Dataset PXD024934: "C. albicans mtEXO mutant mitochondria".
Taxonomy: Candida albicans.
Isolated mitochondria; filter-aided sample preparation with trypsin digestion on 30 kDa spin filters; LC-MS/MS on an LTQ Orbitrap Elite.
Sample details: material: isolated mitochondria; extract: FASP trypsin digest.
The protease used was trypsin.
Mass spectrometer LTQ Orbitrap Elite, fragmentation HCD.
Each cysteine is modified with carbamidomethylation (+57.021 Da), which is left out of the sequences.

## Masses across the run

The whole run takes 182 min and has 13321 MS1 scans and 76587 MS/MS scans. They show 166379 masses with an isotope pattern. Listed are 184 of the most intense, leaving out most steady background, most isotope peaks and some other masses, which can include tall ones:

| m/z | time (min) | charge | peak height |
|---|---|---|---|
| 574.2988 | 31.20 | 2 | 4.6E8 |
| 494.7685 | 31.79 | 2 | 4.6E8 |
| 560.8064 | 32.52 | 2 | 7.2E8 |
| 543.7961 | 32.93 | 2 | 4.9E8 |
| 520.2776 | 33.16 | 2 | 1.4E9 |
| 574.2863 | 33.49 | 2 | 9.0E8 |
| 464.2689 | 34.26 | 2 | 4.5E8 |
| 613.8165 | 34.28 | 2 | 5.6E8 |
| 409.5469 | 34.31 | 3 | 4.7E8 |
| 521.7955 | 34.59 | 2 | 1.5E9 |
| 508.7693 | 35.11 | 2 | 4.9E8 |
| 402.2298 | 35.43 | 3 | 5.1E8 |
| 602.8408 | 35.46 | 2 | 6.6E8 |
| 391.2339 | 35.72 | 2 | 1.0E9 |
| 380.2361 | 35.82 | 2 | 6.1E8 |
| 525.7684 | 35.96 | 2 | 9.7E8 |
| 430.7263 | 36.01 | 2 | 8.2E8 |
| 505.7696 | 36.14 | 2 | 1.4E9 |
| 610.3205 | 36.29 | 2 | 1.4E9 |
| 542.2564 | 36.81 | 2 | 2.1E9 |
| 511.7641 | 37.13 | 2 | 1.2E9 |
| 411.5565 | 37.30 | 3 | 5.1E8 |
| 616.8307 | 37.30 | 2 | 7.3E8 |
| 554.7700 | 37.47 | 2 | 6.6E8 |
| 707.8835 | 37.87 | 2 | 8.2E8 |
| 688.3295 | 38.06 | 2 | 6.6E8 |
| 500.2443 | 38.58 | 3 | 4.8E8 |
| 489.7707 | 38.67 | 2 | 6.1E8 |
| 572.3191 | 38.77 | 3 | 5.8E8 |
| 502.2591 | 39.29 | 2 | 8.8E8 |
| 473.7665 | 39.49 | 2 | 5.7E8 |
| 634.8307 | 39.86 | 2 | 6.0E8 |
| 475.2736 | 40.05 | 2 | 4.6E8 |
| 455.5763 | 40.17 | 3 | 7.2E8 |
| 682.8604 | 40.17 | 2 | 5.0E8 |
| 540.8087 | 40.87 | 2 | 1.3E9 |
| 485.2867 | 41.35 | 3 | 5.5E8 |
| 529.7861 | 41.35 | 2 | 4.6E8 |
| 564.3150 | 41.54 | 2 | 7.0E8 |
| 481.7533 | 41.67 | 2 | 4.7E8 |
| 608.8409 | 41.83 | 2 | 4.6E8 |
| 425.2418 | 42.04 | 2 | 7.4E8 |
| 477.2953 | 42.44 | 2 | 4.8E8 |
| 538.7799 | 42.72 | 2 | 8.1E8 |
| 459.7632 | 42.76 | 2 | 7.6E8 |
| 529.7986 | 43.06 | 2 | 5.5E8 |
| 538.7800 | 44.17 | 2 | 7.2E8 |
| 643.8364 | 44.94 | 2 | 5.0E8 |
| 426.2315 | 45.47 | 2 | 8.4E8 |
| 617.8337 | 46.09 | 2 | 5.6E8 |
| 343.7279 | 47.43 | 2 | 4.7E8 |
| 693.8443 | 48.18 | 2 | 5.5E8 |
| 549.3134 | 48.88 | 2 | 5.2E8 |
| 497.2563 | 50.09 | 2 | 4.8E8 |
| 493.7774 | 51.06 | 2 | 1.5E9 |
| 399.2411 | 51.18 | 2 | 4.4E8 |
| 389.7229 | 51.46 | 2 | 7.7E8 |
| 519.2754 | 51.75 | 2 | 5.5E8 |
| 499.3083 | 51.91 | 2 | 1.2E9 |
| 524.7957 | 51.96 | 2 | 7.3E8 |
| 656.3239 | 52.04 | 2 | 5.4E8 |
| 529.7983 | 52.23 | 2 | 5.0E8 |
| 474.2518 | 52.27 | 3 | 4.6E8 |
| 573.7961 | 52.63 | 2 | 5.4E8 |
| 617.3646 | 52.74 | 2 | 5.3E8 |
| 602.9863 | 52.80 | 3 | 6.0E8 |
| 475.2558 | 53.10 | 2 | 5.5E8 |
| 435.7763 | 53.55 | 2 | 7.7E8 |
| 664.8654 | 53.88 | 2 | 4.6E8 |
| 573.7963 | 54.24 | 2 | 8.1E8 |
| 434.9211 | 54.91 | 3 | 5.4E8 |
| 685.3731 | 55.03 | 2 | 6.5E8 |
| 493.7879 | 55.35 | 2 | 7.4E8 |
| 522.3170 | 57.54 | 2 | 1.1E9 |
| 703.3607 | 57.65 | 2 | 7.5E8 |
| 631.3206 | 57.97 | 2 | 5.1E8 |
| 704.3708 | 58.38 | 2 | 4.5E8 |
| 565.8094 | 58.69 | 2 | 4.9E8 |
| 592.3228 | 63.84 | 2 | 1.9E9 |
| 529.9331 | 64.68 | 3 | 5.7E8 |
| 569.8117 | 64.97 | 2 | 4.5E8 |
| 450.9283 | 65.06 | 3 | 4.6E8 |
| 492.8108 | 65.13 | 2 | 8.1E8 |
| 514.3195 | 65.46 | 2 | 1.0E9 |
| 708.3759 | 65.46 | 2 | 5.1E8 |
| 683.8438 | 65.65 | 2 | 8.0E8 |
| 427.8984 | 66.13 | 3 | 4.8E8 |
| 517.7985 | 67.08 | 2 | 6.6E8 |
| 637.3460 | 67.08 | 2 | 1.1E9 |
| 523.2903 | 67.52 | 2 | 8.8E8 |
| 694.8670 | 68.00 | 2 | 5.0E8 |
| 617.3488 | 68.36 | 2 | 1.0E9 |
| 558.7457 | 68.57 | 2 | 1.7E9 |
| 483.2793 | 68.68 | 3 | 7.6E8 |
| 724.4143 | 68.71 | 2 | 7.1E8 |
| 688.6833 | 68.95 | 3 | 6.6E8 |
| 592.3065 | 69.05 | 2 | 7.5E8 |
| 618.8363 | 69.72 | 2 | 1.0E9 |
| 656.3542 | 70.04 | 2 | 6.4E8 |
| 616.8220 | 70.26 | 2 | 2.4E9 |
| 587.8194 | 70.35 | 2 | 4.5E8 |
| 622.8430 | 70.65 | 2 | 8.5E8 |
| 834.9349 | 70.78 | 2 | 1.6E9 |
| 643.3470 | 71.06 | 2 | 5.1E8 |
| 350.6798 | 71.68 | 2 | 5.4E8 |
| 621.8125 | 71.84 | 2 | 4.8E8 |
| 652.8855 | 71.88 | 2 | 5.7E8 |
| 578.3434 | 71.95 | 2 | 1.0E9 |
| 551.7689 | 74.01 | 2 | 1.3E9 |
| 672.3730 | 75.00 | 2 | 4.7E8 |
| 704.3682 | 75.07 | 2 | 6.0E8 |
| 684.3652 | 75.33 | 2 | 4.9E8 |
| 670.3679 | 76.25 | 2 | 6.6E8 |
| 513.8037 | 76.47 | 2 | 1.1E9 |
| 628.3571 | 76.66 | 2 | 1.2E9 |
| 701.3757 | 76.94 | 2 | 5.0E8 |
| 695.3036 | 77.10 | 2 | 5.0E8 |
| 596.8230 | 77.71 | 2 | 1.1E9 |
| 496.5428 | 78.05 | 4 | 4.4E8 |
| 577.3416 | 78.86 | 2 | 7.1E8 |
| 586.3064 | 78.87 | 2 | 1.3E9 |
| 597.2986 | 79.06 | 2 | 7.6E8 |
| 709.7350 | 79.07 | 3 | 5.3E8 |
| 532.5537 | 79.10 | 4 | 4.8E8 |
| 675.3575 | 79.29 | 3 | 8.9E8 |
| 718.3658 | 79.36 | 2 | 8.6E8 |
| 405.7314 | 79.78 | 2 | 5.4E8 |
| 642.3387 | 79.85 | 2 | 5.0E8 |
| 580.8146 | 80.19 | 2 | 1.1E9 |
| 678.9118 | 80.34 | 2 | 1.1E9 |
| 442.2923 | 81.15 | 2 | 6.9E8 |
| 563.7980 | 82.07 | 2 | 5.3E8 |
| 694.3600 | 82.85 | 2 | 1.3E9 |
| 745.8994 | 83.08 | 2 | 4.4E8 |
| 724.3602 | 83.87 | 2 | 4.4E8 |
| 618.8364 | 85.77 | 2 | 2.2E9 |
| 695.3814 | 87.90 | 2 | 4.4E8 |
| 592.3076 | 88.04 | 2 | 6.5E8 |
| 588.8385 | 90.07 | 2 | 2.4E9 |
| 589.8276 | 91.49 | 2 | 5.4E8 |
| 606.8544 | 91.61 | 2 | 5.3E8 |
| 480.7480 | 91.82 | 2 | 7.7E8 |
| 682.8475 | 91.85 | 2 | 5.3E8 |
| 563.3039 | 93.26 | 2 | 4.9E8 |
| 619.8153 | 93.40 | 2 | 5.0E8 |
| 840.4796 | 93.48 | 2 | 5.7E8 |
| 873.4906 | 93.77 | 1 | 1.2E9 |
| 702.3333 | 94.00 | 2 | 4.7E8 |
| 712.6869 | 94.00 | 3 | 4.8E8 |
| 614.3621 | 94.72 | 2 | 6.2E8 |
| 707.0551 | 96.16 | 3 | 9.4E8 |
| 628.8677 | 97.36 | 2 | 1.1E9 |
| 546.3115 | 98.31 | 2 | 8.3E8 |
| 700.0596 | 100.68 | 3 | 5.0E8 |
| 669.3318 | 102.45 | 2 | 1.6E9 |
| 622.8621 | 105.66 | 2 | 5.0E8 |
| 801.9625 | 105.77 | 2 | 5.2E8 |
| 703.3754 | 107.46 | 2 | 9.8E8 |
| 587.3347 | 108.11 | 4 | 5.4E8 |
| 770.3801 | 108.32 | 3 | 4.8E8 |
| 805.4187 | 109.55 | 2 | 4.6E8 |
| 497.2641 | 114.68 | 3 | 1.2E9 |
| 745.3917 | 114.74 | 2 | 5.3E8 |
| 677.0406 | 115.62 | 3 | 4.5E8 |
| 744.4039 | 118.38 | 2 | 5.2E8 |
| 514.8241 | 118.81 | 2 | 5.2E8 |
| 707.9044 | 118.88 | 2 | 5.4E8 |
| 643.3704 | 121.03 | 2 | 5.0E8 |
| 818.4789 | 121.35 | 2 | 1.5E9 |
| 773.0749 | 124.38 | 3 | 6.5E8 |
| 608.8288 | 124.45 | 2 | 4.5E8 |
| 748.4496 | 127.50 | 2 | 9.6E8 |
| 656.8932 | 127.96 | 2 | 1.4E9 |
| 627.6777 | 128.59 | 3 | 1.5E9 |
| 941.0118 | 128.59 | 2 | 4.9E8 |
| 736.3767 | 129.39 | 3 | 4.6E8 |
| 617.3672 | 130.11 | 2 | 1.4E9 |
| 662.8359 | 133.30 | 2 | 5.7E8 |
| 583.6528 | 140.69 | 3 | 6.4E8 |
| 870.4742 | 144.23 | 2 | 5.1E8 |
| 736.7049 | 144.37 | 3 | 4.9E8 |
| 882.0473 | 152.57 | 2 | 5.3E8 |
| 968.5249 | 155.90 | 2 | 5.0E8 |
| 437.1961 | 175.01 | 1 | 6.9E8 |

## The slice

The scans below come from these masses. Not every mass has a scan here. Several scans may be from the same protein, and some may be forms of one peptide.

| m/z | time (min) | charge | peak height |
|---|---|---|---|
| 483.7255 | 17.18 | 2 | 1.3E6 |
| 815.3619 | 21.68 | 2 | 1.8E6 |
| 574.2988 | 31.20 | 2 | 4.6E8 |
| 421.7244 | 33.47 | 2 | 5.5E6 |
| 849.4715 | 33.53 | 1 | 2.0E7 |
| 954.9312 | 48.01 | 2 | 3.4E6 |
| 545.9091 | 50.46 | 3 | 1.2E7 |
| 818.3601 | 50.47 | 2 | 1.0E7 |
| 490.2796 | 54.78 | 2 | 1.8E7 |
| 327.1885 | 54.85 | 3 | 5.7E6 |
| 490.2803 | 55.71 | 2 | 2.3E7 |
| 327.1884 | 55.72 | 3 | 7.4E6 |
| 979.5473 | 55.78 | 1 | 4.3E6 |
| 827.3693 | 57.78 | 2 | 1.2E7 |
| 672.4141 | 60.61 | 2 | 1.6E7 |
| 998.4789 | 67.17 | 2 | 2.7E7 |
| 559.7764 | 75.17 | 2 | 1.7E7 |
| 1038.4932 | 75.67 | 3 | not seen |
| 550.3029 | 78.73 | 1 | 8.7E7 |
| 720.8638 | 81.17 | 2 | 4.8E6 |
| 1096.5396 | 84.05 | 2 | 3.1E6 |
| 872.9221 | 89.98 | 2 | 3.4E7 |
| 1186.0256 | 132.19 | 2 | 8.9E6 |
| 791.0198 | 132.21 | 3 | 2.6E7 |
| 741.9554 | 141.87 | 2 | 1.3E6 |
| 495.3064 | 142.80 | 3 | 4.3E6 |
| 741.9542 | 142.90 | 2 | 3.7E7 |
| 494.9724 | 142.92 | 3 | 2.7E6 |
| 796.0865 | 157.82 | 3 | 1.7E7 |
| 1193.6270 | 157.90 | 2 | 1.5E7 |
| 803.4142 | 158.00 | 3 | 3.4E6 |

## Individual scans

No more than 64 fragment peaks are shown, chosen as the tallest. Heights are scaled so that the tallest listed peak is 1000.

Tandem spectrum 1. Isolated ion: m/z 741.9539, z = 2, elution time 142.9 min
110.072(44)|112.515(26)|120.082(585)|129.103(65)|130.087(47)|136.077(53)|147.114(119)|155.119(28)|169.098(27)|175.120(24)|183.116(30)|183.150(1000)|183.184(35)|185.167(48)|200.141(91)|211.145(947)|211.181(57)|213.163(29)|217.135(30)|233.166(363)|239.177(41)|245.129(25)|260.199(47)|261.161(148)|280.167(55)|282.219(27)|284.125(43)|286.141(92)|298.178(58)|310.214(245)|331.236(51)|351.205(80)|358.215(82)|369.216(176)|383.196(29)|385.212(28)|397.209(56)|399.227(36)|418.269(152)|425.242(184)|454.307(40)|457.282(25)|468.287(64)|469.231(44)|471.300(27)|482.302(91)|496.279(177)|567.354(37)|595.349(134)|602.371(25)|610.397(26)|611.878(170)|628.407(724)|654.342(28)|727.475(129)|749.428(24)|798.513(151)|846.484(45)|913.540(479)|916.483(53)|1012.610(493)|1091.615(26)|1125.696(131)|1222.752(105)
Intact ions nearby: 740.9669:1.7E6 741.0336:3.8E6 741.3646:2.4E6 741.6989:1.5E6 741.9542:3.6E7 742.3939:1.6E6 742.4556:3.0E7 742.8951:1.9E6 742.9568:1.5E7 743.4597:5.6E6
Ions assigned:
| m/z | ion |
|---|---|
| 147.114 | y1 |
| 260.199 | y2 |
| 331.236 | y3 |
| 418.269 | y4 |
| 628.407 | y6 |
| 727.475 | y7 |
| 798.513 | y8 |
| 913.540 | y9 |
| 1012.610 | y10 |
| 1125.696 | y11 |
| 1222.752 | y12 |
| 611.878 | y12++ |
| 261.161 | b2 |
| 358.215 | b3 |
| 471.300 | b4 |
| 129.103 | y1-H2O |
| 130.087 | y1-NH3 |
| 610.397 | y6-H2O |
| 233.166 | a2 |
| 183.150 | internal LP-CO |
| 185.167 | internal LV-CO |
| 211.145 | internal LP |
| 213.163 | internal LV |
| 280.167 | internal PIS-H2O |
| 286.141 | internal VDA |
| 298.178 | internal PIS |
| 310.214 | internal PLV |
| 369.216 | internal PISA |
| 383.196 | internal DAVP |
| 385.212 | internal VDAV |
| 399.227 | internal LVDA |
| 425.242 | internal PLVD |
| 482.302 | internal PISAI |
| 496.279 | internal PLVDA |
| 595.349 | internal PLVDAV |
| 120.082 | immonium F |
First choice: FLPLVDAVPISAIK (near certain)
From: Phm7p (PHM7, A0A1D8PI19)

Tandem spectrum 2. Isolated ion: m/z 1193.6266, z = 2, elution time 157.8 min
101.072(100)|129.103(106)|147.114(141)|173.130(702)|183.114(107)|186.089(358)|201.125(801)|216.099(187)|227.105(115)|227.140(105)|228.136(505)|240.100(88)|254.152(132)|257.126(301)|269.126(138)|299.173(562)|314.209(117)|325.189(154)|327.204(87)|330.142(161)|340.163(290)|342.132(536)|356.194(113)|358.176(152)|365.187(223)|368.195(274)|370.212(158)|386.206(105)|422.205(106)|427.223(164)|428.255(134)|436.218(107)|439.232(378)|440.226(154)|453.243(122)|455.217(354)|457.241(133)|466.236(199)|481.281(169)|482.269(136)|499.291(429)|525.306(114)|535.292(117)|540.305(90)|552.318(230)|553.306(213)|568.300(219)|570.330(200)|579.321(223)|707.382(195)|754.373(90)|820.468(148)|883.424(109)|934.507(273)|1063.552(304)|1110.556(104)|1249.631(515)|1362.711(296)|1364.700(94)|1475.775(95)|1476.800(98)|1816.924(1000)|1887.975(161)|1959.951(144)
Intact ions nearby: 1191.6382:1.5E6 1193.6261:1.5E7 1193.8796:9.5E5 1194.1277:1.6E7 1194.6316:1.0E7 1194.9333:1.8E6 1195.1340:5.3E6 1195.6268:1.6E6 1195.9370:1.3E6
Ions assigned:
| m/z | ion |
|---|---|
| 147.114 | y1 |
| 365.187 | y3 |
| 466.236 | y4 |
| 579.321 | y5 |
| 707.382 | y6 |
| 820.468 | y7 |
| 934.507 | y8 |
| 1063.552 | y9 |
| 1249.631 | y10 |
| 1362.711 | y11 |
| 1816.924 | y15 |
| 1887.975 | y16 |
| 201.125 | b2 |
| 314.209 | b3 |
| 428.255 | b4 |
| 499.291 | b5 |
| 570.330 | b6 |
| 129.103 | y1-H2O |
| 183.114 | b2-H2O |
| 481.281 | b5-H2O |
| 482.269 | b5-NH3 |
| 552.318 | b6-H2O |
| 553.306 | b6-NH3 |
| 173.130 | a2 |
| 186.089 | internal NA |
| 227.105 | internal PE |
| 228.136 | internal IN |
| 257.126 | internal NAA |
| 299.173 | internal INA |
| 327.204 | internal VIN |
| 342.132 | internal PED |
| 356.194 | internal NLQ |
| 370.212 | internal INAA |
| 455.217 | internal PEDI |
| 568.300 | internal PEDII |
| 101.072 | immonium Q |
First choice: TVINAAPEDIIWENLQLTSMK (near certain)
From: Phm7p (PHM7, A0A1D8PI19)

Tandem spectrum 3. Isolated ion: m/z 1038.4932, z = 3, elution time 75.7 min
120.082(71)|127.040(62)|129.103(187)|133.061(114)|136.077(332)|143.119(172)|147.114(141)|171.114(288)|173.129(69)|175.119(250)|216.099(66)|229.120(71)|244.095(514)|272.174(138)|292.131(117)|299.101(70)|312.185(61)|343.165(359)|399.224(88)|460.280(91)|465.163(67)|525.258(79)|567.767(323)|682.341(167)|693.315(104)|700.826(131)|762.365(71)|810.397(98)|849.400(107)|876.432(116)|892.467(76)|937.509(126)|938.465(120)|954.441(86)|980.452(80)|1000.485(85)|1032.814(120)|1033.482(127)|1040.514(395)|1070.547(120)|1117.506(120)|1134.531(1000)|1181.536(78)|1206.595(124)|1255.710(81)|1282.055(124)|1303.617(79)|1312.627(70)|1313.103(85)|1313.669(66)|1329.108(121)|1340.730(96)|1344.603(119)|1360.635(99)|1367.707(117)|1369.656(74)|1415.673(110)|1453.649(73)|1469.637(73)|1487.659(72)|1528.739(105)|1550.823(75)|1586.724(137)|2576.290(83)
Ions assigned:
| m/z | ion |
|---|---|
| 175.119 | y1 |
| 682.341 | y5 |
| 810.397 | y6 |
| 938.465 | y7 |
| 1181.536 | y9 |
| 1344.603 | y10 |
| 1329.108 | y23++ |
| 244.095 | b2 |
| 343.165 | b3 |
| 937.509 | b8 |
| 1206.595 | b11 |
| 849.400 | b16++ |
| 876.432 | b17-NH3++ |
| 216.099 | a2 |
| 136.077 | immonium Y |
First choice: DQVLPDRIPGN[+0.9840]GPSSYAYDQQQQQNHR isolated at M+1 (very likely)
From: Phm7p (PHM7, A0A1D8PI19)

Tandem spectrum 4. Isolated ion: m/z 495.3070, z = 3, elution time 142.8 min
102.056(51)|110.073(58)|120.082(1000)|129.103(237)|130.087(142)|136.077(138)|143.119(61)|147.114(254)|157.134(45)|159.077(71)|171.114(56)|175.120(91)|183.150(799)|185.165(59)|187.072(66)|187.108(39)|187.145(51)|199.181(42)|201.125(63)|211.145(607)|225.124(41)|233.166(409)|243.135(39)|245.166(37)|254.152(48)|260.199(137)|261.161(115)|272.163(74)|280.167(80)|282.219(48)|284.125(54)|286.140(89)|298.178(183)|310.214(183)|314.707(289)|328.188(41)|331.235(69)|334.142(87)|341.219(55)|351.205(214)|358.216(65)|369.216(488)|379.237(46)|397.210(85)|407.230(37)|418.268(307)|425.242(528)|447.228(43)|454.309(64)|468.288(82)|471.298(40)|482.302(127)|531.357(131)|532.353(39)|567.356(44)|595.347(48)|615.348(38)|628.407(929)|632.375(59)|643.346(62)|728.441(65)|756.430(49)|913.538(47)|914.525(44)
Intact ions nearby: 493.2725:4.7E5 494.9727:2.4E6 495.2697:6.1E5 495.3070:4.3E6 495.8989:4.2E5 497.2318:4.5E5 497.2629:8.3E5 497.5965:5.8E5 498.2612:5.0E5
Ions assigned:
| m/z | ion |
|---|---|
| 147.114 | y1 |
| 260.199 | y2 |
| 331.235 | y3 |
| 418.268 | y4 |
| 531.357 | y5 |
| 628.407 | y6 |
| 314.707 | y6++ |
| 913.538 | y9 |
| 261.161 | b2 |
| 358.216 | b3 |
| 471.298 | b4 |
| 756.430 | b7 |
| 129.103 | y1-H2O |
| 130.087 | y1-NH3 |
| 201.125 | y4-NH3++ |
| 233.166 | a2 |
| 728.441 | a7 |
| 143.119 | internal AV-CO |
| 159.077 | internal SA |
| 171.114 | internal AV |
| 183.150 | internal LP-CO |
| 187.072 | internal DA |
| 211.145 | internal LP |
| 254.152 | internal ISA-H2O |
| 272.163 | internal ISA |
| 280.167 | internal PIS-H2O |
| 286.140 | internal VDA |
| 298.178 | internal PIS |
| 310.214 | internal PLV |
| 328.188 | internal LVD |
| 369.216 | internal PISA |
| 425.242 | internal PLVD |
| 482.302 | internal PISAI |
| 595.347 | internal PLVDAV |
| 120.082 | immonium F |
First choice: FLPLVDAVPISAIK isolated at M+1 (near certain)
From: Phm7p (PHM7, A0A1D8PI19)

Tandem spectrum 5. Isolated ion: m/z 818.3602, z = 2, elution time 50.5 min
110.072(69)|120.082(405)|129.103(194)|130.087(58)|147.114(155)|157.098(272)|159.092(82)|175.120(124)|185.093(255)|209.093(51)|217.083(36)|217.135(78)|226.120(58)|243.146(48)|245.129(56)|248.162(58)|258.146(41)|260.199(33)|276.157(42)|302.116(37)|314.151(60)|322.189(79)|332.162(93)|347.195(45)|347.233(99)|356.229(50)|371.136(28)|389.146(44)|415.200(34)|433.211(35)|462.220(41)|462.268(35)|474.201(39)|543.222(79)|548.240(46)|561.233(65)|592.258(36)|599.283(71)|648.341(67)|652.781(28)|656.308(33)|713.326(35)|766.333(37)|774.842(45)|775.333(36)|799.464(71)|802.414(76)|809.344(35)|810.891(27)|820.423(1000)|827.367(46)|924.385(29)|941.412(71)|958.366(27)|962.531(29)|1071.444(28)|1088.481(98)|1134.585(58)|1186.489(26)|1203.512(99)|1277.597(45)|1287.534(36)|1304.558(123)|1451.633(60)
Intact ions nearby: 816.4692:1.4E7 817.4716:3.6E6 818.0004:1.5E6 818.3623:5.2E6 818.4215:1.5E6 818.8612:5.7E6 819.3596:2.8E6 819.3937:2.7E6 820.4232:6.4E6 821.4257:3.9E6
Ions assigned:
| m/z | ion |
|---|---|
| 147.114 | y1 |
| 276.157 | y2 |
| 347.195 | y3 |
| 462.220 | y4 |
| 599.283 | y5 |
| 713.326 | y6 |
| 827.367 | y7 |
| 941.412 | y8 |
| 1088.481 | y9 |
| 1203.512 | y10 |
| 1304.558 | y11 |
| 652.781 | y11++ |
| 1451.633 | y12 |
| 774.842 | y13++ |
| 185.093 | b2 |
| 332.162 | b3 |
| 433.211 | b4 |
| 548.240 | b5 |
| 809.344 | b7 |
| 129.103 | y1-H2O |
| 130.087 | y1-NH3 |
| 258.146 | y2-H2O |
| 924.385 | y8-NH3 |
| 1071.444 | y9-NH3 |
| 1186.489 | y10-NH3 |
| 1287.534 | y11-NH3 |
| 766.333 | y13-NH3++ |
| 314.151 | b3-H2O |
| 415.200 | b4-H2O |
| 157.098 | a2 |
| 217.083 | internal TD |
| 217.135 | internal PF-CO |
| 245.129 | internal PF |
| 110.072 | immonium H |
| 120.082 | immonium F |
First choice: SPFTDFNNNHDAEK (near certain)
From: Phm7p (PHM7, A0A1D8PI19)

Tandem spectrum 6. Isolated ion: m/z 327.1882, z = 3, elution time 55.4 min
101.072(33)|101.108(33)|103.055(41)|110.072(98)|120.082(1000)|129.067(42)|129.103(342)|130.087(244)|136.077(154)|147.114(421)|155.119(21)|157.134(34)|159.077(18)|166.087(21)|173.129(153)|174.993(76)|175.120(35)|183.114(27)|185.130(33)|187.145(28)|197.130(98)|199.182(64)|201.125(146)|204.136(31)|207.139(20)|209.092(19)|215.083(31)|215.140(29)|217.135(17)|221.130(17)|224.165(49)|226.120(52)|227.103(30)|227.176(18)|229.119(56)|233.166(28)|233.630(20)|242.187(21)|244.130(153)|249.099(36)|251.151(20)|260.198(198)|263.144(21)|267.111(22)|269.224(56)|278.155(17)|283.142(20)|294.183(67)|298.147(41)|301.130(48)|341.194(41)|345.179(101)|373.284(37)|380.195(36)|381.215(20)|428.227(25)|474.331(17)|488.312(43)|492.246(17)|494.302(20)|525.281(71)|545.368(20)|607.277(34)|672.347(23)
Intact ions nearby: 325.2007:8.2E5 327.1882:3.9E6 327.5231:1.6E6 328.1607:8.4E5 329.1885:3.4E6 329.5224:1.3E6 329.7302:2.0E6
Ions assigned:
| m/z | ion |
|---|---|
| 147.114 | y1 |
| 260.198 | y2 |
| 373.284 | y3 |
| 187.145 | y3++ |
| 488.312 | y4 |
| 244.130 | b2 |
| 345.179 | b3 |
| 492.246 | b4 |
| 607.277 | b5 |
| 129.103 | y1-H2O |
| 130.087 | y1-NH3 |
| 242.187 | y2-H2O |
| 226.120 | b2-H2O |
| 227.103 | b2-NH3 |
| 101.108 | a1 |
| 199.182 | internal II-CO |
| 201.125 | internal DI-CO |
| 227.176 | internal II |
| 229.119 | internal DI |
| 120.082 | immonium F |
First choice: KDTFDIIK (near certain)
From: Phm7p (PHM7, A0A1D8PI19)

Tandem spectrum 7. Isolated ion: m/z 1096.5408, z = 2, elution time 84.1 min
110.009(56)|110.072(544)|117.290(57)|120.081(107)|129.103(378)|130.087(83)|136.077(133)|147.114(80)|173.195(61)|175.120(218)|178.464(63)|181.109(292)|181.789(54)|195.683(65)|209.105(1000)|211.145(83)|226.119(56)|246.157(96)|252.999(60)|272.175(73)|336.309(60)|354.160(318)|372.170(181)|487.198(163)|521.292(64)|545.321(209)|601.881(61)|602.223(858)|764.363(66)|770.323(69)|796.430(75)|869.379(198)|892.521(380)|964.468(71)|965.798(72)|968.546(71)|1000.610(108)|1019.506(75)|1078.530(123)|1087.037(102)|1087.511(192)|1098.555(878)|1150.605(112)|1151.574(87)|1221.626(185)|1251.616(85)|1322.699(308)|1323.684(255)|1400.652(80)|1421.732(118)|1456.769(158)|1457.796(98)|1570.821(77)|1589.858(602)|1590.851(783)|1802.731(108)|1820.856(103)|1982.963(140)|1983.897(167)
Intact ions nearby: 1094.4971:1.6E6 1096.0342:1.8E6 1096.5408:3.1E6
Ions assigned:
| m/z | ion |
|---|---|
| 175.120 | y1 |
| 246.157 | y2 |
| 545.321 | y4 |
| 892.521 | y7 |
| 1150.605 | y9 |
| 1221.626 | y10 |
| 1322.699 | y11 |
| 1421.732 | y12 |
| 1589.858 | y14 |
| 1982.963 | y17 |
| 209.105 | b2 |
| 372.170 | b3 |
| 487.198 | b4 |
| 602.223 | b5 |
| 770.323 | b7 |
| 869.379 | b8 |
| 354.160 | b3-H2O |
| 964.468 | b17-H2O++ |
| 181.109 | a2 |
| 1087.037 | precursor-H2O++ |
| 1087.511 | precursor-NH3++ |
| 110.072 | immonium H |
| 136.077 | immonium Y |
| 1590.851 | y14 M+1 |
First choice: HAYDDPAVTAEEPHIWIAR isolated at M+1 (near certain)
From: Phm7p (PHM7, A0A1D8PI19)

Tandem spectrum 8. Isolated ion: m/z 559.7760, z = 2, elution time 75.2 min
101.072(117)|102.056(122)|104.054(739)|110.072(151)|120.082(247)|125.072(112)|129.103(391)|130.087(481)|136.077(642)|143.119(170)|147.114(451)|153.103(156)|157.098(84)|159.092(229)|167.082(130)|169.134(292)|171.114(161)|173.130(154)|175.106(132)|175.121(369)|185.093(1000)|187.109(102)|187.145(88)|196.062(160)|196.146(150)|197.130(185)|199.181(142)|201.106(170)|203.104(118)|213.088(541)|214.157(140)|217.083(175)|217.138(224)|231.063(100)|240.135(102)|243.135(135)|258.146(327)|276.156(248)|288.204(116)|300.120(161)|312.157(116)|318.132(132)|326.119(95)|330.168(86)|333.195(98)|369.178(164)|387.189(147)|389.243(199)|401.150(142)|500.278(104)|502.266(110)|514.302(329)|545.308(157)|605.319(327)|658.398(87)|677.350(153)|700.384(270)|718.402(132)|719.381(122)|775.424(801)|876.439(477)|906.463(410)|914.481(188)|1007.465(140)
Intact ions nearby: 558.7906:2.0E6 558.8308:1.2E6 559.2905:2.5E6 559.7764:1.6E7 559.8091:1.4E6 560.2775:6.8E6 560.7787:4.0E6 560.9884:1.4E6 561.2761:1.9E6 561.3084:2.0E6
Ions assigned:
| m/z | ion |
|---|---|
| 147.114 | y1 |
| 276.156 | y2 |
| 389.243 | y3 |
| 605.319 | y5 |
| 718.402 | y6 |
| 775.424 | y7 |
| 906.463 | y8 |
| 502.266 | y9++ |
| 213.088 | b2 |
| 401.150 | b4 |
| 129.103 | y1-H2O |
| 130.087 | y1-NH3 |
| 258.146 | y2-H2O |
| 500.278 | y4-H2O |
| 700.384 | y6-H2O |
| 326.119 | b3-H2O |
| 185.093 | a2 |
| 143.119 | internal GL-CO |
| 171.114 | internal GL |
| 217.083 | internal SE |
| 243.135 | internal EI |
| 312.157 | internal LSE-H2O |
| 330.168 | internal LSE |
| 387.189 | internal GLSE |
| 102.056 | immonium E |
| 104.054 | immonium M |
First choice: DPMGLSEIEK (near certain)
From: Phm7p (PHM7, A0A1D8PI19)

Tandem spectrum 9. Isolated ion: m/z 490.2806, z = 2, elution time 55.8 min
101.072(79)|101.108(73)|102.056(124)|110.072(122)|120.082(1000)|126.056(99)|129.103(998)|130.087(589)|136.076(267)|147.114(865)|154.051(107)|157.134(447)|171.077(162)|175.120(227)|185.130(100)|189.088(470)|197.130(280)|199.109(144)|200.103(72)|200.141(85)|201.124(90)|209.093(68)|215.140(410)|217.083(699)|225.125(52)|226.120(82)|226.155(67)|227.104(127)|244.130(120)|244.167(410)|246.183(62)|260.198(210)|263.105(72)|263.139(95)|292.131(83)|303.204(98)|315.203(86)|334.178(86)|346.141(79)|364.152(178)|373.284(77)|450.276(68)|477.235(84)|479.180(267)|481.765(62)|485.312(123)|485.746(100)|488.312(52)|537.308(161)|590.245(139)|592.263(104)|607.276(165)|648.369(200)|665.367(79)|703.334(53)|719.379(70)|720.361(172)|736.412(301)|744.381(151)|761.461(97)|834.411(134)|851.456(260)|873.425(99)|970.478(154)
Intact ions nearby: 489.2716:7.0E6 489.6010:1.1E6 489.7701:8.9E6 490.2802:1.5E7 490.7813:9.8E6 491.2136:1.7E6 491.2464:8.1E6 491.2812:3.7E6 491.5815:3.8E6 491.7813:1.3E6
Same neutral mass as scan 6, in a different charge state and at about the same time. Recurring here: that scan's b2, b5, y1, y2, y3 and y4.
Ions assigned:
| m/z | ion |
|---|---|
| 147.114 | y1 |
| 260.198 | y2 |
| 373.284 | y3 |
| 488.312 | y4 |
| 851.456 | y7 |
| 244.130 | b2 |
| 607.276 | b5 |
| 720.361 | b6 |
| 129.103 | y1-H2O |
| 130.087 | y1-NH3 |
| 226.120 | b2-H2O |
| 227.104 | b2-NH3 |
| 590.245 | b5-NH3 |
| 703.334 | b6-NH3 |
| 101.108 | a1 |
| 481.765 | precursor-NH3++ |
| 346.141 | internal DTF-H2O |
| 364.152 | internal DTF |
| 477.235 | internal TFDI |
| 479.180 | internal DTFD |
| 120.082 | immonium F |
First choice: KDTFDIIK (near certain)
From: Phm7p (PHM7, A0A1D8PI19)

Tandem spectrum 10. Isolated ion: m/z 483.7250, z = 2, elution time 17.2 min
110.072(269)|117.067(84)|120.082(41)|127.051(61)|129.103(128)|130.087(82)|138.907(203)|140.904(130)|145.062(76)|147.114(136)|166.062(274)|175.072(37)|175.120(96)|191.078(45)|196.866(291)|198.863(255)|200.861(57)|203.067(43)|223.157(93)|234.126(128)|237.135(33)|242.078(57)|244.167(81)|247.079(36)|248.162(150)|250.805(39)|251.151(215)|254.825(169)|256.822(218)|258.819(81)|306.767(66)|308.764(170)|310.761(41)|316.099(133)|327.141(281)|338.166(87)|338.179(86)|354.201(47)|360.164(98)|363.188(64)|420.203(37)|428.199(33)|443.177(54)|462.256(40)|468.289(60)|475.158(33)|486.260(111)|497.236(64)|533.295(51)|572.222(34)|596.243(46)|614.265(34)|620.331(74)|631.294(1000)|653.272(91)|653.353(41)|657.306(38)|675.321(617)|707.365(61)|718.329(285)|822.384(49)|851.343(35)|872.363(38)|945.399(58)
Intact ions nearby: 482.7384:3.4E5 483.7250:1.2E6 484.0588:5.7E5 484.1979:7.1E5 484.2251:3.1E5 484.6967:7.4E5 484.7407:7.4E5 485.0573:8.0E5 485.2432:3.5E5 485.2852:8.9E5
Ions assigned:
| m/z | ion |
|---|---|
| 147.114 | y1 |
| 248.162 | y2 |
| 363.188 | y3 |
| 462.256 | y4 |
| 533.295 | y5 |
| 620.331 | y6 |
| 707.365 | y7 |
| 822.384 | y8 |
| 145.062 | b2 |
| 129.103 | y1-H2O |
| 130.087 | y1-NH3 |
| 127.051 | b2-H2O |
| 242.078 | b3-H2O |
| 117.067 | a2 |
First choice: GSDSSAVDTK (very likely)
From: Phm7p (PHM7, A0A1D8PI19)

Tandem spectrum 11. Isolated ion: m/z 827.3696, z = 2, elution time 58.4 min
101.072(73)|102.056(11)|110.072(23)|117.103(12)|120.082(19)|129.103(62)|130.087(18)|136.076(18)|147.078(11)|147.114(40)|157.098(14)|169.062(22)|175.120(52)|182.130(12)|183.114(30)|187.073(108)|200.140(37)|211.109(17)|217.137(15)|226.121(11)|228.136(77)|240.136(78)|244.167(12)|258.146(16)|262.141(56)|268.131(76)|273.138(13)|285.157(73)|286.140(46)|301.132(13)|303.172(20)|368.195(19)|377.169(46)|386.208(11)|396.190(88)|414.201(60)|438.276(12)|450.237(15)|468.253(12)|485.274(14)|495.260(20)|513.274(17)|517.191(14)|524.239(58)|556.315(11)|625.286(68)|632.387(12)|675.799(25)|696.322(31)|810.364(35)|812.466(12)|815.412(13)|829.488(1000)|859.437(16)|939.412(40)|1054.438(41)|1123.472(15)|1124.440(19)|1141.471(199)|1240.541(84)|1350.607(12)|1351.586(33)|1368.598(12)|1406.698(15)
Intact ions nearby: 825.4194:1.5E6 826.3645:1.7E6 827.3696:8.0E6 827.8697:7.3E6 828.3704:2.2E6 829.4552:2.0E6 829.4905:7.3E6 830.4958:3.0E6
Ions assigned:
| m/z | ion |
|---|---|
| 147.114 | y1 |
| 262.141 | y2 |
| 377.169 | y3 |
| 524.239 | y4 |
| 625.286 | y5 |
| 696.322 | y6 |
| 810.364 | y7 |
| 939.412 | y8 |
| 1054.438 | y9 |
| 1141.471 | y10 |
| 1240.541 | y11 |
| 1368.598 | y12 |
| 187.073 | b2 |
| 286.140 | b3 |
| 414.201 | b4 |
| 513.274 | b5 |
| 129.103 | y1-H2O |
| 130.087 | y1-NH3 |
| 1124.440 | y10-NH3 |
| 675.799 | y12-H2O++ |
| 169.062 | b2-H2O |
| 268.131 | b3-H2O |
| 396.190 | b4-H2O |
| 495.260 | b5-H2O |
| 102.056 | a1 |
| 258.146 | a3 |
| 386.208 | a4 |
| 485.274 | a5 |
| 157.098 | internal GV |
| 200.140 | internal VQ-CO |
| 228.136 | internal VQ |
| 285.157 | internal GVQ |
| 101.072 | immonium Q |
| 120.082 | immonium F |
First choice: EGVQVSDENATFDDK (near certain)
From: Phm7p (PHM7, A0A1D8PI19)

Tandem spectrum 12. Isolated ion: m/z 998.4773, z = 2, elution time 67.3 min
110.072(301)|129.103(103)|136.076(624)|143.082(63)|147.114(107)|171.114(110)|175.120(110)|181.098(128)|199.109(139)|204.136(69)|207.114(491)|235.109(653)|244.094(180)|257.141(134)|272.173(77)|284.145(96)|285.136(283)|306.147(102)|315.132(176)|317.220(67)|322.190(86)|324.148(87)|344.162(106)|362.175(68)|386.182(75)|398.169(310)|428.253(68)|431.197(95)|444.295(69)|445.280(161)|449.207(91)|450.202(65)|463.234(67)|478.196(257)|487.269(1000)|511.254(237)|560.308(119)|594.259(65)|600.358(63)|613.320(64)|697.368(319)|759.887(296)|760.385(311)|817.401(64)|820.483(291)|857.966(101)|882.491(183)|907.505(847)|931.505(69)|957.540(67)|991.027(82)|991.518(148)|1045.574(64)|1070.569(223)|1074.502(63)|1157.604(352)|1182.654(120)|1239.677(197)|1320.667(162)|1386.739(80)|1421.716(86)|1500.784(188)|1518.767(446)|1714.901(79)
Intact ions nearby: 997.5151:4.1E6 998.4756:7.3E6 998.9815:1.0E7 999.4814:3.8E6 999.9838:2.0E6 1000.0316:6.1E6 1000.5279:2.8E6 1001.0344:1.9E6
Ions assigned:
| m/z | ion |
|---|---|
| 147.114 | y1 |
| 317.220 | y3 |
| 445.280 | y4 |
| 560.308 | y5 |
| 697.368 | y6 |
| 907.505 | y8 |
| 1070.569 | y9 |
| 1157.604 | y10 |
| 1320.667 | y11 |
| 1421.716 | y12 |
| 1518.767 | y13 |
| 759.887 | y13++ |
| 817.401 | y14++ |
| 235.109 | b2 |
| 306.147 | b3 |
| 478.196 | b5 |
| 129.103 | y1-H2O |
| 428.253 | y4-NH3 |
| 207.114 | a2 |
| 450.202 | a5 |
| 143.082 | internal AA |
| 171.114 | internal GL |
| 181.098 | internal PT-H2O |
| 199.109 | internal PT |
| 244.094 | internal DQ |
| 315.132 | internal AAGD |
| 344.162 | internal PTY-H2O |
| 362.175 | internal PTY |
| 449.207 | internal PTYS |
| 463.234 | internal PIHD |
| 110.072 | immonium H |
| 136.076 | immonium Y |
| 760.385 | y13++ M+1 |
First choice: YAAGDPTYSYPIHDQGLK (near certain)
From: Phm7p (PHM7, A0A1D8PI19)

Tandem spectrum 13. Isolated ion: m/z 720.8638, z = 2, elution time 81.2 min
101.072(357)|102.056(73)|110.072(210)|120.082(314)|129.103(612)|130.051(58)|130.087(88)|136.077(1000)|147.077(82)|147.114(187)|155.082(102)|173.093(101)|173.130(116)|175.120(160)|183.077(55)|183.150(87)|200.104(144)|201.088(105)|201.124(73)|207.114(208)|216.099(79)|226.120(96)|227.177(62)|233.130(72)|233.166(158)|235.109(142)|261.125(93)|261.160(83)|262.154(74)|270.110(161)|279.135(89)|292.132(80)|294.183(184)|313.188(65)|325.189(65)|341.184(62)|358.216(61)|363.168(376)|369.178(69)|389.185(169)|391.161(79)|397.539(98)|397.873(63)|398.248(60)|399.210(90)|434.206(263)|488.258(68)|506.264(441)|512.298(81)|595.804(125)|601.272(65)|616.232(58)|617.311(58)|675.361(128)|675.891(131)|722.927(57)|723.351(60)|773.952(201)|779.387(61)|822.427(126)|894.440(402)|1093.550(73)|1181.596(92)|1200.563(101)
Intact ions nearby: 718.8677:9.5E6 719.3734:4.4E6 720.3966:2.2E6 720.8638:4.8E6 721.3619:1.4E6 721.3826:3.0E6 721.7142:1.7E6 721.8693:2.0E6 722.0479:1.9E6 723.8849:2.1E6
Ions assigned:
| m/z | ion |
|---|---|
| 147.114 | y1 |
| 294.183 | y2 |
| 506.264 | y4 |
| 894.440 | y7 |
| 235.109 | b2 |
| 363.168 | b3 |
| 434.206 | b4 |
| 129.103 | y1-H2O |
| 130.087 | y1-NH3 |
| 488.258 | y4-H2O |
| 207.114 | a2 |
| 313.188 | internal QAI |
| 389.185 | internal PYQ |
| 101.072 | immonium Q |
| 120.082 | immonium F |
| 136.077 | immonium Y |
First choice: AYQAIPYQPDFK (near certain)
From: Phm7p (PHM7, A0A1D8PI19)

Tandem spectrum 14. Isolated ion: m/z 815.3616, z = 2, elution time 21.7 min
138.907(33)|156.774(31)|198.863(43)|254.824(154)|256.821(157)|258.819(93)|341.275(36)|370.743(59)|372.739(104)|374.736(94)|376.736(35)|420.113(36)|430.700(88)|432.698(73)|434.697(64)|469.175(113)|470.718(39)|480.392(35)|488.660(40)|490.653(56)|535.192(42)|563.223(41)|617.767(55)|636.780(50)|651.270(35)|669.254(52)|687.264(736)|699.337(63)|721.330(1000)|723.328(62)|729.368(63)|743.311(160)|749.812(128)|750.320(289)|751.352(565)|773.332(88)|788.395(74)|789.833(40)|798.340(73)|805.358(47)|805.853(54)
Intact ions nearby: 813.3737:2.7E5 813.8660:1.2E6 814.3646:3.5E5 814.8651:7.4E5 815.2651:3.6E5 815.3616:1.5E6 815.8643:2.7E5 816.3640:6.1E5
Ions assigned: none made
First choice: unknown

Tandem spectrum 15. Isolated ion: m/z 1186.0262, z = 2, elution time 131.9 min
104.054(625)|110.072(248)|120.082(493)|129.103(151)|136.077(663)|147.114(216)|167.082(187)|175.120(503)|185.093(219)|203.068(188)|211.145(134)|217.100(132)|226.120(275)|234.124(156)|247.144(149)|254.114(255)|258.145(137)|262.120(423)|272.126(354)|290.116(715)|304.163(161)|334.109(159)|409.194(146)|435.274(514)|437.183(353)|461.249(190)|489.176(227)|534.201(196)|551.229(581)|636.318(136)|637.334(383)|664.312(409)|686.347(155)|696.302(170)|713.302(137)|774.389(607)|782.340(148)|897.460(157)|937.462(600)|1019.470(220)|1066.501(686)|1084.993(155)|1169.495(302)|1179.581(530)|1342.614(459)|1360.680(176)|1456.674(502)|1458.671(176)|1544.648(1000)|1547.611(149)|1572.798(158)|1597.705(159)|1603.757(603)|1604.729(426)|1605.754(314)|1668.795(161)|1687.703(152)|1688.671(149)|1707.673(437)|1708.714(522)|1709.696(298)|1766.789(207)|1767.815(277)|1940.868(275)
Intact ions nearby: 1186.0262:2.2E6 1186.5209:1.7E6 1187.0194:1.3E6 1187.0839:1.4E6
Ions assigned:
| m/z | ion |
|---|---|
| 175.120 | y1 |
| 435.274 | y3 |
| 637.334 | y5 |
| 774.389 | y6 |
| 937.462 | y7 |
| 1066.501 | y8 |
| 1179.581 | y9 |
| 1456.674 | y11 |
| 1603.757 | y12 |
| 1766.789 | y13 |
| 1940.868 | y15 |
| 1019.470 | y16++ |
| 1084.993 | y17++ |
| 203.068 | b2 |
| 334.109 | b3 |
| 167.082 | internal PS-H2O |
| 185.093 | internal PS |
| 234.124 | internal FN-CO |
| 254.114 | internal PSS-H2O |
| 262.120 | internal FN |
| 272.126 | internal PSS |
| 696.302 | internal PSSYFN |
| 104.054 | immonium M |
| 110.072 | immonium H |
| 120.082 | immonium F |
| 136.077 | immonium Y |
First choice: SDMPSSYFNYIEYHSDFIR (near certain)
From: Phm7p (PHM7, A0A1D8PI19)

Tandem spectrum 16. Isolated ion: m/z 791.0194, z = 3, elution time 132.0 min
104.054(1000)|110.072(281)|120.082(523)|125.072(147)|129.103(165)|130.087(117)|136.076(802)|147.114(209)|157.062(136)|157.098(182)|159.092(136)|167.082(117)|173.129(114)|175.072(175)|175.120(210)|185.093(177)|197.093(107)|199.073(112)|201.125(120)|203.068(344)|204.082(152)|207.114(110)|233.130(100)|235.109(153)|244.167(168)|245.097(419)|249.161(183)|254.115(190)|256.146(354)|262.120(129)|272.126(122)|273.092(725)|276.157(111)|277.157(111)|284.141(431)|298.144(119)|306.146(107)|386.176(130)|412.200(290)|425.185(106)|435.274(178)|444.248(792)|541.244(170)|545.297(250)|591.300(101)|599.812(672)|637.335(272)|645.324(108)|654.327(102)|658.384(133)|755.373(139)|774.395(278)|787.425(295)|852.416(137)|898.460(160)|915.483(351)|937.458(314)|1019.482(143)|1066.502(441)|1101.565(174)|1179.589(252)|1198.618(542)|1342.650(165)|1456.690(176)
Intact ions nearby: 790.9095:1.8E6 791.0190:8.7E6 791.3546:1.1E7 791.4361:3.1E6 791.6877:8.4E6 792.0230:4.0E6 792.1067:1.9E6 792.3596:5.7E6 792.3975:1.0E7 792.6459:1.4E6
The same neutral mass as scan 15, in a different charge state and at about the same time. Shared peaks include scan 15's y3, y5, y6, y7, y8, y9, y11 and y16++.
Ions assigned:
| m/z | ion |
|---|---|
| 175.120 | y1 |
| 435.274 | y3 |
| 637.335 | y5 |
| 774.395 | y6 |
| 937.458 | y7 |
| 1066.502 | y8 |
| 1179.589 | y9 |
| 1342.650 | y10 |
| 1456.690 | y11 |
| 1019.482 | y16++ |
| 203.068 | b2 |
| 175.072 | a2 |
| 254.115 | internal PSS-H2O |
| 272.126 | internal PSS |
| 425.185 | internal YFN |
| 104.054 | immonium M |
| 110.072 | immonium H |
| 120.082 | immonium F |
| 136.076 | immonium Y |
First choice: SDMPSSYFNYIEYHSDFIR (near certain)
From: Phm7p (PHM7, A0A1D8PI19)

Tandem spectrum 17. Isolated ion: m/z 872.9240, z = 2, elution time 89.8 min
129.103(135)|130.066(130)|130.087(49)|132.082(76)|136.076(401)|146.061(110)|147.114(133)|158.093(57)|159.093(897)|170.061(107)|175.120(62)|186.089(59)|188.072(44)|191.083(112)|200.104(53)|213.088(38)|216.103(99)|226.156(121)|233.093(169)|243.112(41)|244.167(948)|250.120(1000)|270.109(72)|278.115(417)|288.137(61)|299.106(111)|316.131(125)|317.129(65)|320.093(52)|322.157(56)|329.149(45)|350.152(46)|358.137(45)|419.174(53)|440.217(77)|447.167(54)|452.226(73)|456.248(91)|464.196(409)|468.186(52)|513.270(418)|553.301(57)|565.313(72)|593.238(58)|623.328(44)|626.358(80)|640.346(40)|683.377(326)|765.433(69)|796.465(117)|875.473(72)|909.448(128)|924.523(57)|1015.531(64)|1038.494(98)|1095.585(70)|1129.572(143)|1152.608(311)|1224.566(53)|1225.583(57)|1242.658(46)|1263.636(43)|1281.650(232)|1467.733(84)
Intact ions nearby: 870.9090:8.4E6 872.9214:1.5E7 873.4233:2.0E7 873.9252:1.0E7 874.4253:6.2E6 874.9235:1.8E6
Ions assigned:
| m/z | ion |
|---|---|
| 147.114 | y1 |
| 244.167 | y2 |
| 456.248 | y4 |
| 513.270 | y5 |
| 626.358 | y6 |
| 683.377 | y7 |
| 796.465 | y8 |
| 924.523 | y9 |
| 1095.585 | y11 |
| 1152.608 | y12 |
| 1281.650 | y13 |
| 1467.733 | y14 |
| 278.115 | b2 |
| 464.196 | b3 |
| 593.238 | b4 |
| 129.103 | y1-H2O |
| 130.087 | y1-NH3 |
| 226.156 | y2-H2O |
| 1263.636 | y13-H2O |
| 447.167 | b3-NH3 |
| 250.120 | a2 |
| 213.088 | internal PD |
| 243.112 | internal NQ |
| 270.109 | internal GPD |
| 288.137 | internal WE-CO |
| 316.131 | internal WE |
| 322.157 | internal YW-CO |
| 350.152 | internal YW |
| 358.137 | internal EGGN |
| 136.076 | immonium Y |
| 159.093 | immonium W |
First choice: NYWEGGNQLGLGPDPK (near certain)
From: Phm7p (PHM7, A0A1D8PI19)

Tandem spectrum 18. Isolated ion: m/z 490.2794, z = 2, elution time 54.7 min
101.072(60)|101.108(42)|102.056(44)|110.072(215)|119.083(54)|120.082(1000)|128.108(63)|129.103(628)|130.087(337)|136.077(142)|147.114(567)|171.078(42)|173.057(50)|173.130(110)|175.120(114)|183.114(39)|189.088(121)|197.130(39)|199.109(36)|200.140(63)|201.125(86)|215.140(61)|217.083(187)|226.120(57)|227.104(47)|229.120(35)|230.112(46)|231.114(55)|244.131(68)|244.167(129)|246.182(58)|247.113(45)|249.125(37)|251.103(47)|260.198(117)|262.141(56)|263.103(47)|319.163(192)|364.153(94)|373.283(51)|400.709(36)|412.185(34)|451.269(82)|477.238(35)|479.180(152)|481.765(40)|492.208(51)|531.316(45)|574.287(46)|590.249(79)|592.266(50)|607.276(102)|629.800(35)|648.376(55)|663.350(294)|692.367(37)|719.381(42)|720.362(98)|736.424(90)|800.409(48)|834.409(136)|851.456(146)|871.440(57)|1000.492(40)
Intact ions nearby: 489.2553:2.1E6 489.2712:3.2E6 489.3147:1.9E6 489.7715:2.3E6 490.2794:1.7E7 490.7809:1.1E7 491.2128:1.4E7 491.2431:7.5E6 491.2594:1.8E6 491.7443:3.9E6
The same neutral mass as scan 6, at another charge. Shared peaks include that scan's b2, b5, y1, y2 and y3.
Ions assigned:
| m/z | ion |
|---|---|
| 147.114 | y1 |
| 260.198 | y2 |
| 373.283 | y3 |
| 736.424 | y6 |
| 851.456 | y7 |
| 244.131 | b2 |
| 607.276 | b5 |
| 720.362 | b6 |
| 129.103 | y1-H2O |
| 130.087 | y1-NH3 |
| 226.120 | b2-H2O |
| 227.104 | b2-NH3 |
| 590.249 | b5-NH3 |
| 101.108 | a1 |
| 692.367 | a6 |
| 481.765 | precursor-NH3++ |
| 189.088 | internal DT-CO |
| 201.125 | internal DI-CO |
| 217.083 | internal DT |
| 229.120 | internal DI |
| 231.114 | internal TF-H2O |
| 249.125 | internal TF |
| 263.103 | internal FD |
| 364.153 | internal DTF |
| 477.238 | internal TFDI |
| 479.180 | internal DTFD |
| 120.082 | immonium F |
First choice: KDTFDIIK (near certain)
From: Phm7p (PHM7, A0A1D8PI19)

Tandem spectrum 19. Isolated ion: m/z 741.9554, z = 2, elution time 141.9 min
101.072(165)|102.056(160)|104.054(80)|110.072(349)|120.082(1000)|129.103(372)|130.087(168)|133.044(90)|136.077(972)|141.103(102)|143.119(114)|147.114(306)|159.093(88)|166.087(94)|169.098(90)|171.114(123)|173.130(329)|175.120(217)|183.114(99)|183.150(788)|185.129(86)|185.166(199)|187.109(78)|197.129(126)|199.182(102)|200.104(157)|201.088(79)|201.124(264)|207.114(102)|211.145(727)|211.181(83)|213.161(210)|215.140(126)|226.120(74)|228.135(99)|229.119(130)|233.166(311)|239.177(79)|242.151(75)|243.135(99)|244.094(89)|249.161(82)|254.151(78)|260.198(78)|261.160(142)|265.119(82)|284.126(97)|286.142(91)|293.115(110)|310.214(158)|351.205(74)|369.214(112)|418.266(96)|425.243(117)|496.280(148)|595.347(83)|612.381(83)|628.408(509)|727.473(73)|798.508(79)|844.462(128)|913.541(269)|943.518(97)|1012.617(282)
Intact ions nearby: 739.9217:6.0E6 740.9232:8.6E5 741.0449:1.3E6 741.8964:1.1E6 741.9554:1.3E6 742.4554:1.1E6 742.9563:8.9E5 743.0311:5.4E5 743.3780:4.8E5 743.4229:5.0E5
The same precursor as scan 1. Recurring here: that scan's y1, y2, y4, y6, y7, y8, y9 and y10.
Ions assigned:
| m/z | ion |
|---|---|
| 147.114 | y1 |
| 260.198 | y2 |
| 418.266 | y4 |
| 628.408 | y6 |
| 727.473 | y7 |
| 798.508 | y8 |
| 913.541 | y9 |
| 1012.617 | y10 |
| 261.160 | b2 |
| 129.103 | y1-H2O |
| 130.087 | y1-NH3 |
| 233.166 | a2 |
| 286.142 | internal VDA |
| 310.214 | internal PLV |
| 369.214 | internal PISA |
| 425.243 | internal PLVD |
| 496.280 | internal PLVDA |
| 595.347 | internal PLVDAV |
| 120.082 | immonium F |
First choice: FLPLVDAVPISAIK (near certain)
From: Phm7p (PHM7, A0A1D8PI19)

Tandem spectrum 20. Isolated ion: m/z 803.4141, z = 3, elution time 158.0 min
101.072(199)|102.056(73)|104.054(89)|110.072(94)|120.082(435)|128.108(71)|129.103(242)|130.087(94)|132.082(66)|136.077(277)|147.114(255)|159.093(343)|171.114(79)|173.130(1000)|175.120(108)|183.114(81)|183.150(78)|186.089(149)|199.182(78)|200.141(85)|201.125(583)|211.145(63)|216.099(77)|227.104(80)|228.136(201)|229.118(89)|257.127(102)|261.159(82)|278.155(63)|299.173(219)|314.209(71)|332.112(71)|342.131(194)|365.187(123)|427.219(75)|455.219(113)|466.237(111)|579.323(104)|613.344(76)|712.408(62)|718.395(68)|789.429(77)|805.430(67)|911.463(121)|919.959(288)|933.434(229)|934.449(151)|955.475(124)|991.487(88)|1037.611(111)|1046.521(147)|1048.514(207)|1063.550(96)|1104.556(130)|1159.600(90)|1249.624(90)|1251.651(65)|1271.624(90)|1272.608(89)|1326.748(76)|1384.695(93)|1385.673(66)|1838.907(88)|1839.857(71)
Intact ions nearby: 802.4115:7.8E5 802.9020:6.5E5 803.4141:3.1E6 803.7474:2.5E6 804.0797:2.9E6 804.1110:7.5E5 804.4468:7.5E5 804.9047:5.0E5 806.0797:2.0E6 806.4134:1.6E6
Against scan 2, the neutral mass is about 21.98 Da heavier. The peaks in common include that scan's b2, b3, y1, y3, y4, y5, y9 and y10. Moved by the same mass: that scan's y15 to 1838.907.
Ions assigned:
| m/z | ion |
|---|---|
| 147.114 | y1 |
| 278.155 | y2 |
| 365.187 | y3 |
| 466.237 | y4 |
| 579.323 | y5 |
| 1063.550 | y9 |
| 1249.624 | y10 |
| 1838.907 | y15 |
| 919.959 | y15++ |
| 955.475 | y16++ |
| 1104.556 | y19++ |
| 201.125 | b2 |
| 314.209 | b3 |
| 933.434 | b9 |
| 1046.521 | b10 |
| 1159.600 | b11 |
| 129.103 | y1-H2O |
| 130.087 | y1-NH3 |
| 183.114 | b2-H2O |
| 173.130 | a2 |
| 186.089 | internal NA |
| 200.141 | internal IN-CO |
| 227.104 | internal PE |
| 228.136 | internal IN |
| 257.127 | internal NAA |
| 299.173 | internal INA |
| 101.072 | immonium Q |
| 102.056 | immonium E |
| 104.054 | immonium M |
| 159.093 | immonium W |
First choice: TVINAAPEDIIWENLQLTSMK and a sodium ion in place of a proton (+21.982 Da), position not fixed by the fragments (very likely)
From: Phm7p (PHM7, A0A1D8PI19)

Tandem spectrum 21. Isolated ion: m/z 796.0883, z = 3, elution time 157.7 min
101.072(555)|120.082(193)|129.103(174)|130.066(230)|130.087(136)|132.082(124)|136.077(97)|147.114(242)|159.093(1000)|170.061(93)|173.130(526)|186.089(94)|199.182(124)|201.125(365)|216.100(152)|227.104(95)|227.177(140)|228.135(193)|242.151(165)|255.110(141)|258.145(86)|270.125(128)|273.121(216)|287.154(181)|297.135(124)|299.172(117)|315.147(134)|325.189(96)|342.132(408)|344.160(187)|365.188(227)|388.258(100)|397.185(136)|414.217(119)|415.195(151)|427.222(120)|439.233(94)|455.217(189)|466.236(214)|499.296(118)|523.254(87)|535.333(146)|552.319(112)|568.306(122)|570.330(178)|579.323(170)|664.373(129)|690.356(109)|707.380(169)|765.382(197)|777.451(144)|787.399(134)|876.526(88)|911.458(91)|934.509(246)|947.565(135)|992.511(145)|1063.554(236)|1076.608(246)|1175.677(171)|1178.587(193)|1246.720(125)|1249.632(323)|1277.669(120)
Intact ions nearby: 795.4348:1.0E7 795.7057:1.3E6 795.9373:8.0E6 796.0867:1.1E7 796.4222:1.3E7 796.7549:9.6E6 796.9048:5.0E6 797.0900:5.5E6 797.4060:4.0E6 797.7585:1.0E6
The same neutral mass as scan 2, at another charge and at about the same time. The peaks in common include scan 2's y1, y3, y4, y5, y6, y8, y9 and y10.
Ions assigned:
| m/z | ion |
|---|---|
| 147.114 | y1 |
| 365.188 | y3 |
| 466.236 | y4 |
| 579.323 | y5 |
| 707.380 | y6 |
| 934.509 | y8 |
| 1063.554 | y9 |
| 1249.632 | y10 |
| 201.125 | b2 |
| 499.296 | b5 |
| 570.330 | b6 |
| 911.458 | b9 |
| 129.103 | y1-H2O |
| 130.087 | y1-NH3 |
| 690.356 | y6-NH3 |
| 787.399 | y13-NH3++ |
| 552.319 | b6-H2O |
| 173.130 | a2 |
| 299.172 | internal INA |
| 342.132 | internal PED |
| 455.217 | internal PEDI |
| 568.306 | internal PEDII |
| 101.072 | immonium Q |
| 159.093 | immonium W |
First choice: TVINAAPEDIIWENLQLTSMK (near certain)
From: Phm7p (PHM7, A0A1D8PI19)
Probable co-eluting peptide: GSQAAVEAVIEFLQK (2+), giving b3 273.121, b4 344.160, y3 388.258, b5 415.195, y5 664.373, y6 777.451, y7 876.526, y8 947.565, y9 1076.608, y10 1175.677, y11 1246.720

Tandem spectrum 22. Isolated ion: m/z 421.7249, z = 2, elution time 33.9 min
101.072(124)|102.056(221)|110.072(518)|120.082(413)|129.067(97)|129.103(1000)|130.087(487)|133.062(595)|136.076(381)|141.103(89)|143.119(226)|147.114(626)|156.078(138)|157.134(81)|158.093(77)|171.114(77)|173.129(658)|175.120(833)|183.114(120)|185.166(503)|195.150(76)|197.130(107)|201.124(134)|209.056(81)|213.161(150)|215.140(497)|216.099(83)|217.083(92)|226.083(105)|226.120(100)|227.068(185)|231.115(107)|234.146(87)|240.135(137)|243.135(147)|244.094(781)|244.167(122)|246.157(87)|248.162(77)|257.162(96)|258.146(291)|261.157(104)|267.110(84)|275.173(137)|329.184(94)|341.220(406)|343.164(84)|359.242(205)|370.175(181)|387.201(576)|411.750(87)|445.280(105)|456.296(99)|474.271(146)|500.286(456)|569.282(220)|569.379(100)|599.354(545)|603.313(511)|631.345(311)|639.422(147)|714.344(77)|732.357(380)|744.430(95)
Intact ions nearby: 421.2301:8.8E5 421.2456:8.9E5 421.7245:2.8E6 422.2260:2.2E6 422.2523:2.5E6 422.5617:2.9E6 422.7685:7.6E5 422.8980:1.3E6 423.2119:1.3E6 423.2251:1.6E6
Ions assigned:
| m/z | ion |
|---|---|
| 175.120 | y1 |
| 387.201 | y3 |
| 500.286 | y4 |
| 599.354 | y5 |
| 244.094 | b2 |
| 343.164 | b3 |
| 158.093 | y1-NH3 |
| 370.175 | y3-NH3 |
| 226.083 | b2-H2O |
| 227.068 | b2-NH3 |
| 216.099 | a2 |
| 341.220 | internal QVL |
| 101.072 | immonium Q |
First choice: DQVLPDR (likely)
From: Phm7p (PHM7, A0A1D8PI19), if the peptide is right

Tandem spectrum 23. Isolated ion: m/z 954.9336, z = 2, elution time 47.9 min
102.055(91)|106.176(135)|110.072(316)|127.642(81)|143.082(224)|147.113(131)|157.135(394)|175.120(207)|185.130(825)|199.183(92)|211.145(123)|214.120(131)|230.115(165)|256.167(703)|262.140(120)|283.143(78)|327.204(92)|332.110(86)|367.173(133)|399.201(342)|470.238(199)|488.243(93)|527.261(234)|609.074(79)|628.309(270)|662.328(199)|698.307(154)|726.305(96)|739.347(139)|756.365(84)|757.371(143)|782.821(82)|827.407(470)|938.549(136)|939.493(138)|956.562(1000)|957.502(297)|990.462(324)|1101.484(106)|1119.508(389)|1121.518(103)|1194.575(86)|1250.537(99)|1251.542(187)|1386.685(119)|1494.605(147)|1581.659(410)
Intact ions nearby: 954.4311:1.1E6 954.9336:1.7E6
Ions assigned:
| m/z | ion |
|---|---|
| 147.113 | y1 |
| 262.140 | y2 |
| 399.201 | y3 |
| 470.238 | y4 |
| 527.261 | y5 |
| 628.309 | y6 |
| 756.365 | y7 |
| 827.407 | y8 |
| 990.462 | y9 |
| 1119.508 | y10 |
| 1250.537 | y11 |
| 1494.605 | y13 |
| 1581.659 | y14 |
| 185.130 | b2 |
| 256.167 | b3 |
| 327.204 | b4 |
| 739.347 | y7-NH3 |
| 782.821 | y14-NH3++ |
| 157.135 | a2 |
| 143.082 | internal AA |
| 214.120 | internal AAA |
| 230.115 | internal QT |
| 332.110 | internal SDE |
| 367.173 | internal TGAH |
| 102.055 | immonium E |
| 110.072 | immonium H |
| 757.371 | y7 M+1 |
| 1251.542 | y11 M+1 |
First choice: IAAASDEMEYAQTGAHDK isolated at M+1 (near certain)
From: Guanylate kinase (GUK1, A0A1D8PNS0)

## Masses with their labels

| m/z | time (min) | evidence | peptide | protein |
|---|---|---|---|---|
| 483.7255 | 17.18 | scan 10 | GSDSSAVDTK | PHM7 |
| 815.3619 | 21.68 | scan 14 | no label | - |
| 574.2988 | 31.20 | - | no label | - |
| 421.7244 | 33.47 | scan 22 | DQVLPDR (uncertain) | PHM7, if the peptide is right |
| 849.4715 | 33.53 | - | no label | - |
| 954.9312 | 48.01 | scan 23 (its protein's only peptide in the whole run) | IAAASDEMEYAQTGAHDK isolated at M+1 | GUK1 (rests on one peptide) |
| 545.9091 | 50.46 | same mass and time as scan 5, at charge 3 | SPFTDFNNNHDAEK | PHM7 |
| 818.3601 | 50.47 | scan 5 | SPFTDFNNNHDAEK | PHM7 |
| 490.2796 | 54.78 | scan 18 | KDTFDIIK | PHM7 |
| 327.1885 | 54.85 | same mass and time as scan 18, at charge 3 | KDTFDIIK | PHM7 |
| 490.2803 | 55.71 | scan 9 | KDTFDIIK | PHM7 |
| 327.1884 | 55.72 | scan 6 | KDTFDIIK | PHM7 |
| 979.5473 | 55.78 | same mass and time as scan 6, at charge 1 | KDTFDIIK | PHM7 |
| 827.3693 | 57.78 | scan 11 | EGVQVSDENATFDDK | PHM7 |
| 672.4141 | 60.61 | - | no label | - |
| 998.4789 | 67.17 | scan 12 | YAAGDPTYSYPIHDQGLK | PHM7 |
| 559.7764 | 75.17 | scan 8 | DPMGLSEIEK | PHM7 |
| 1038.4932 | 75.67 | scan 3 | DQVLPDRIPGN[+0.9840]GPSSYAYDQQQQQNHR isolated at M+1 | PHM7 |
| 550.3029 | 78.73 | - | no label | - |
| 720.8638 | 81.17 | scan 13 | AYQAIPYQPDFK | PHM7 |
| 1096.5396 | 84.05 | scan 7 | HAYDDPAVTAEEPHIWIAR isolated at M+1 | PHM7 |
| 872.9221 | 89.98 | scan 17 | NYWEGGNQLGLGPDPK | PHM7 |
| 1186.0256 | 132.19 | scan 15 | SDMPSSYFNYIEYHSDFIR | PHM7 |
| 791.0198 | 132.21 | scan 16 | SDMPSSYFNYIEYHSDFIR | PHM7 |
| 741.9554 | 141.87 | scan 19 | FLPLVDAVPISAIK | PHM7 |
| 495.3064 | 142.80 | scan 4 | FLPLVDAVPISAIK isolated at M+1 | PHM7 |
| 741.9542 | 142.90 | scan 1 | FLPLVDAVPISAIK | PHM7 |
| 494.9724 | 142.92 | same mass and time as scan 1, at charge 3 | FLPLVDAVPISAIK | PHM7 |
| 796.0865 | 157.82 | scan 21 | TVINAAPEDIIWENLQLTSMK | PHM7 |
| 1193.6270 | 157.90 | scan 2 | TVINAAPEDIIWENLQLTSMK | PHM7 |
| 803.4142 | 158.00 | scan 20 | TVINAAPEDIIWENLQLTSMK with a sodium ion in place of a proton (+21.982 Da); the site is not settled | PHM7 |

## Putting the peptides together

- Scans 1, 2, 3, 4, 5, 6, 7, 8, 9, 10, 11, 12, 13, 15, 16, 17, 18, 19, 20 and 21: 13 peptides of Phm7p (PHM7, A0A1D8PI19). These scans cover residues 346-357, 361-381, 689-720, 728-780, 792-805, 834-889 and 895-909 of its 927 residues. Scan 22 may belong here too.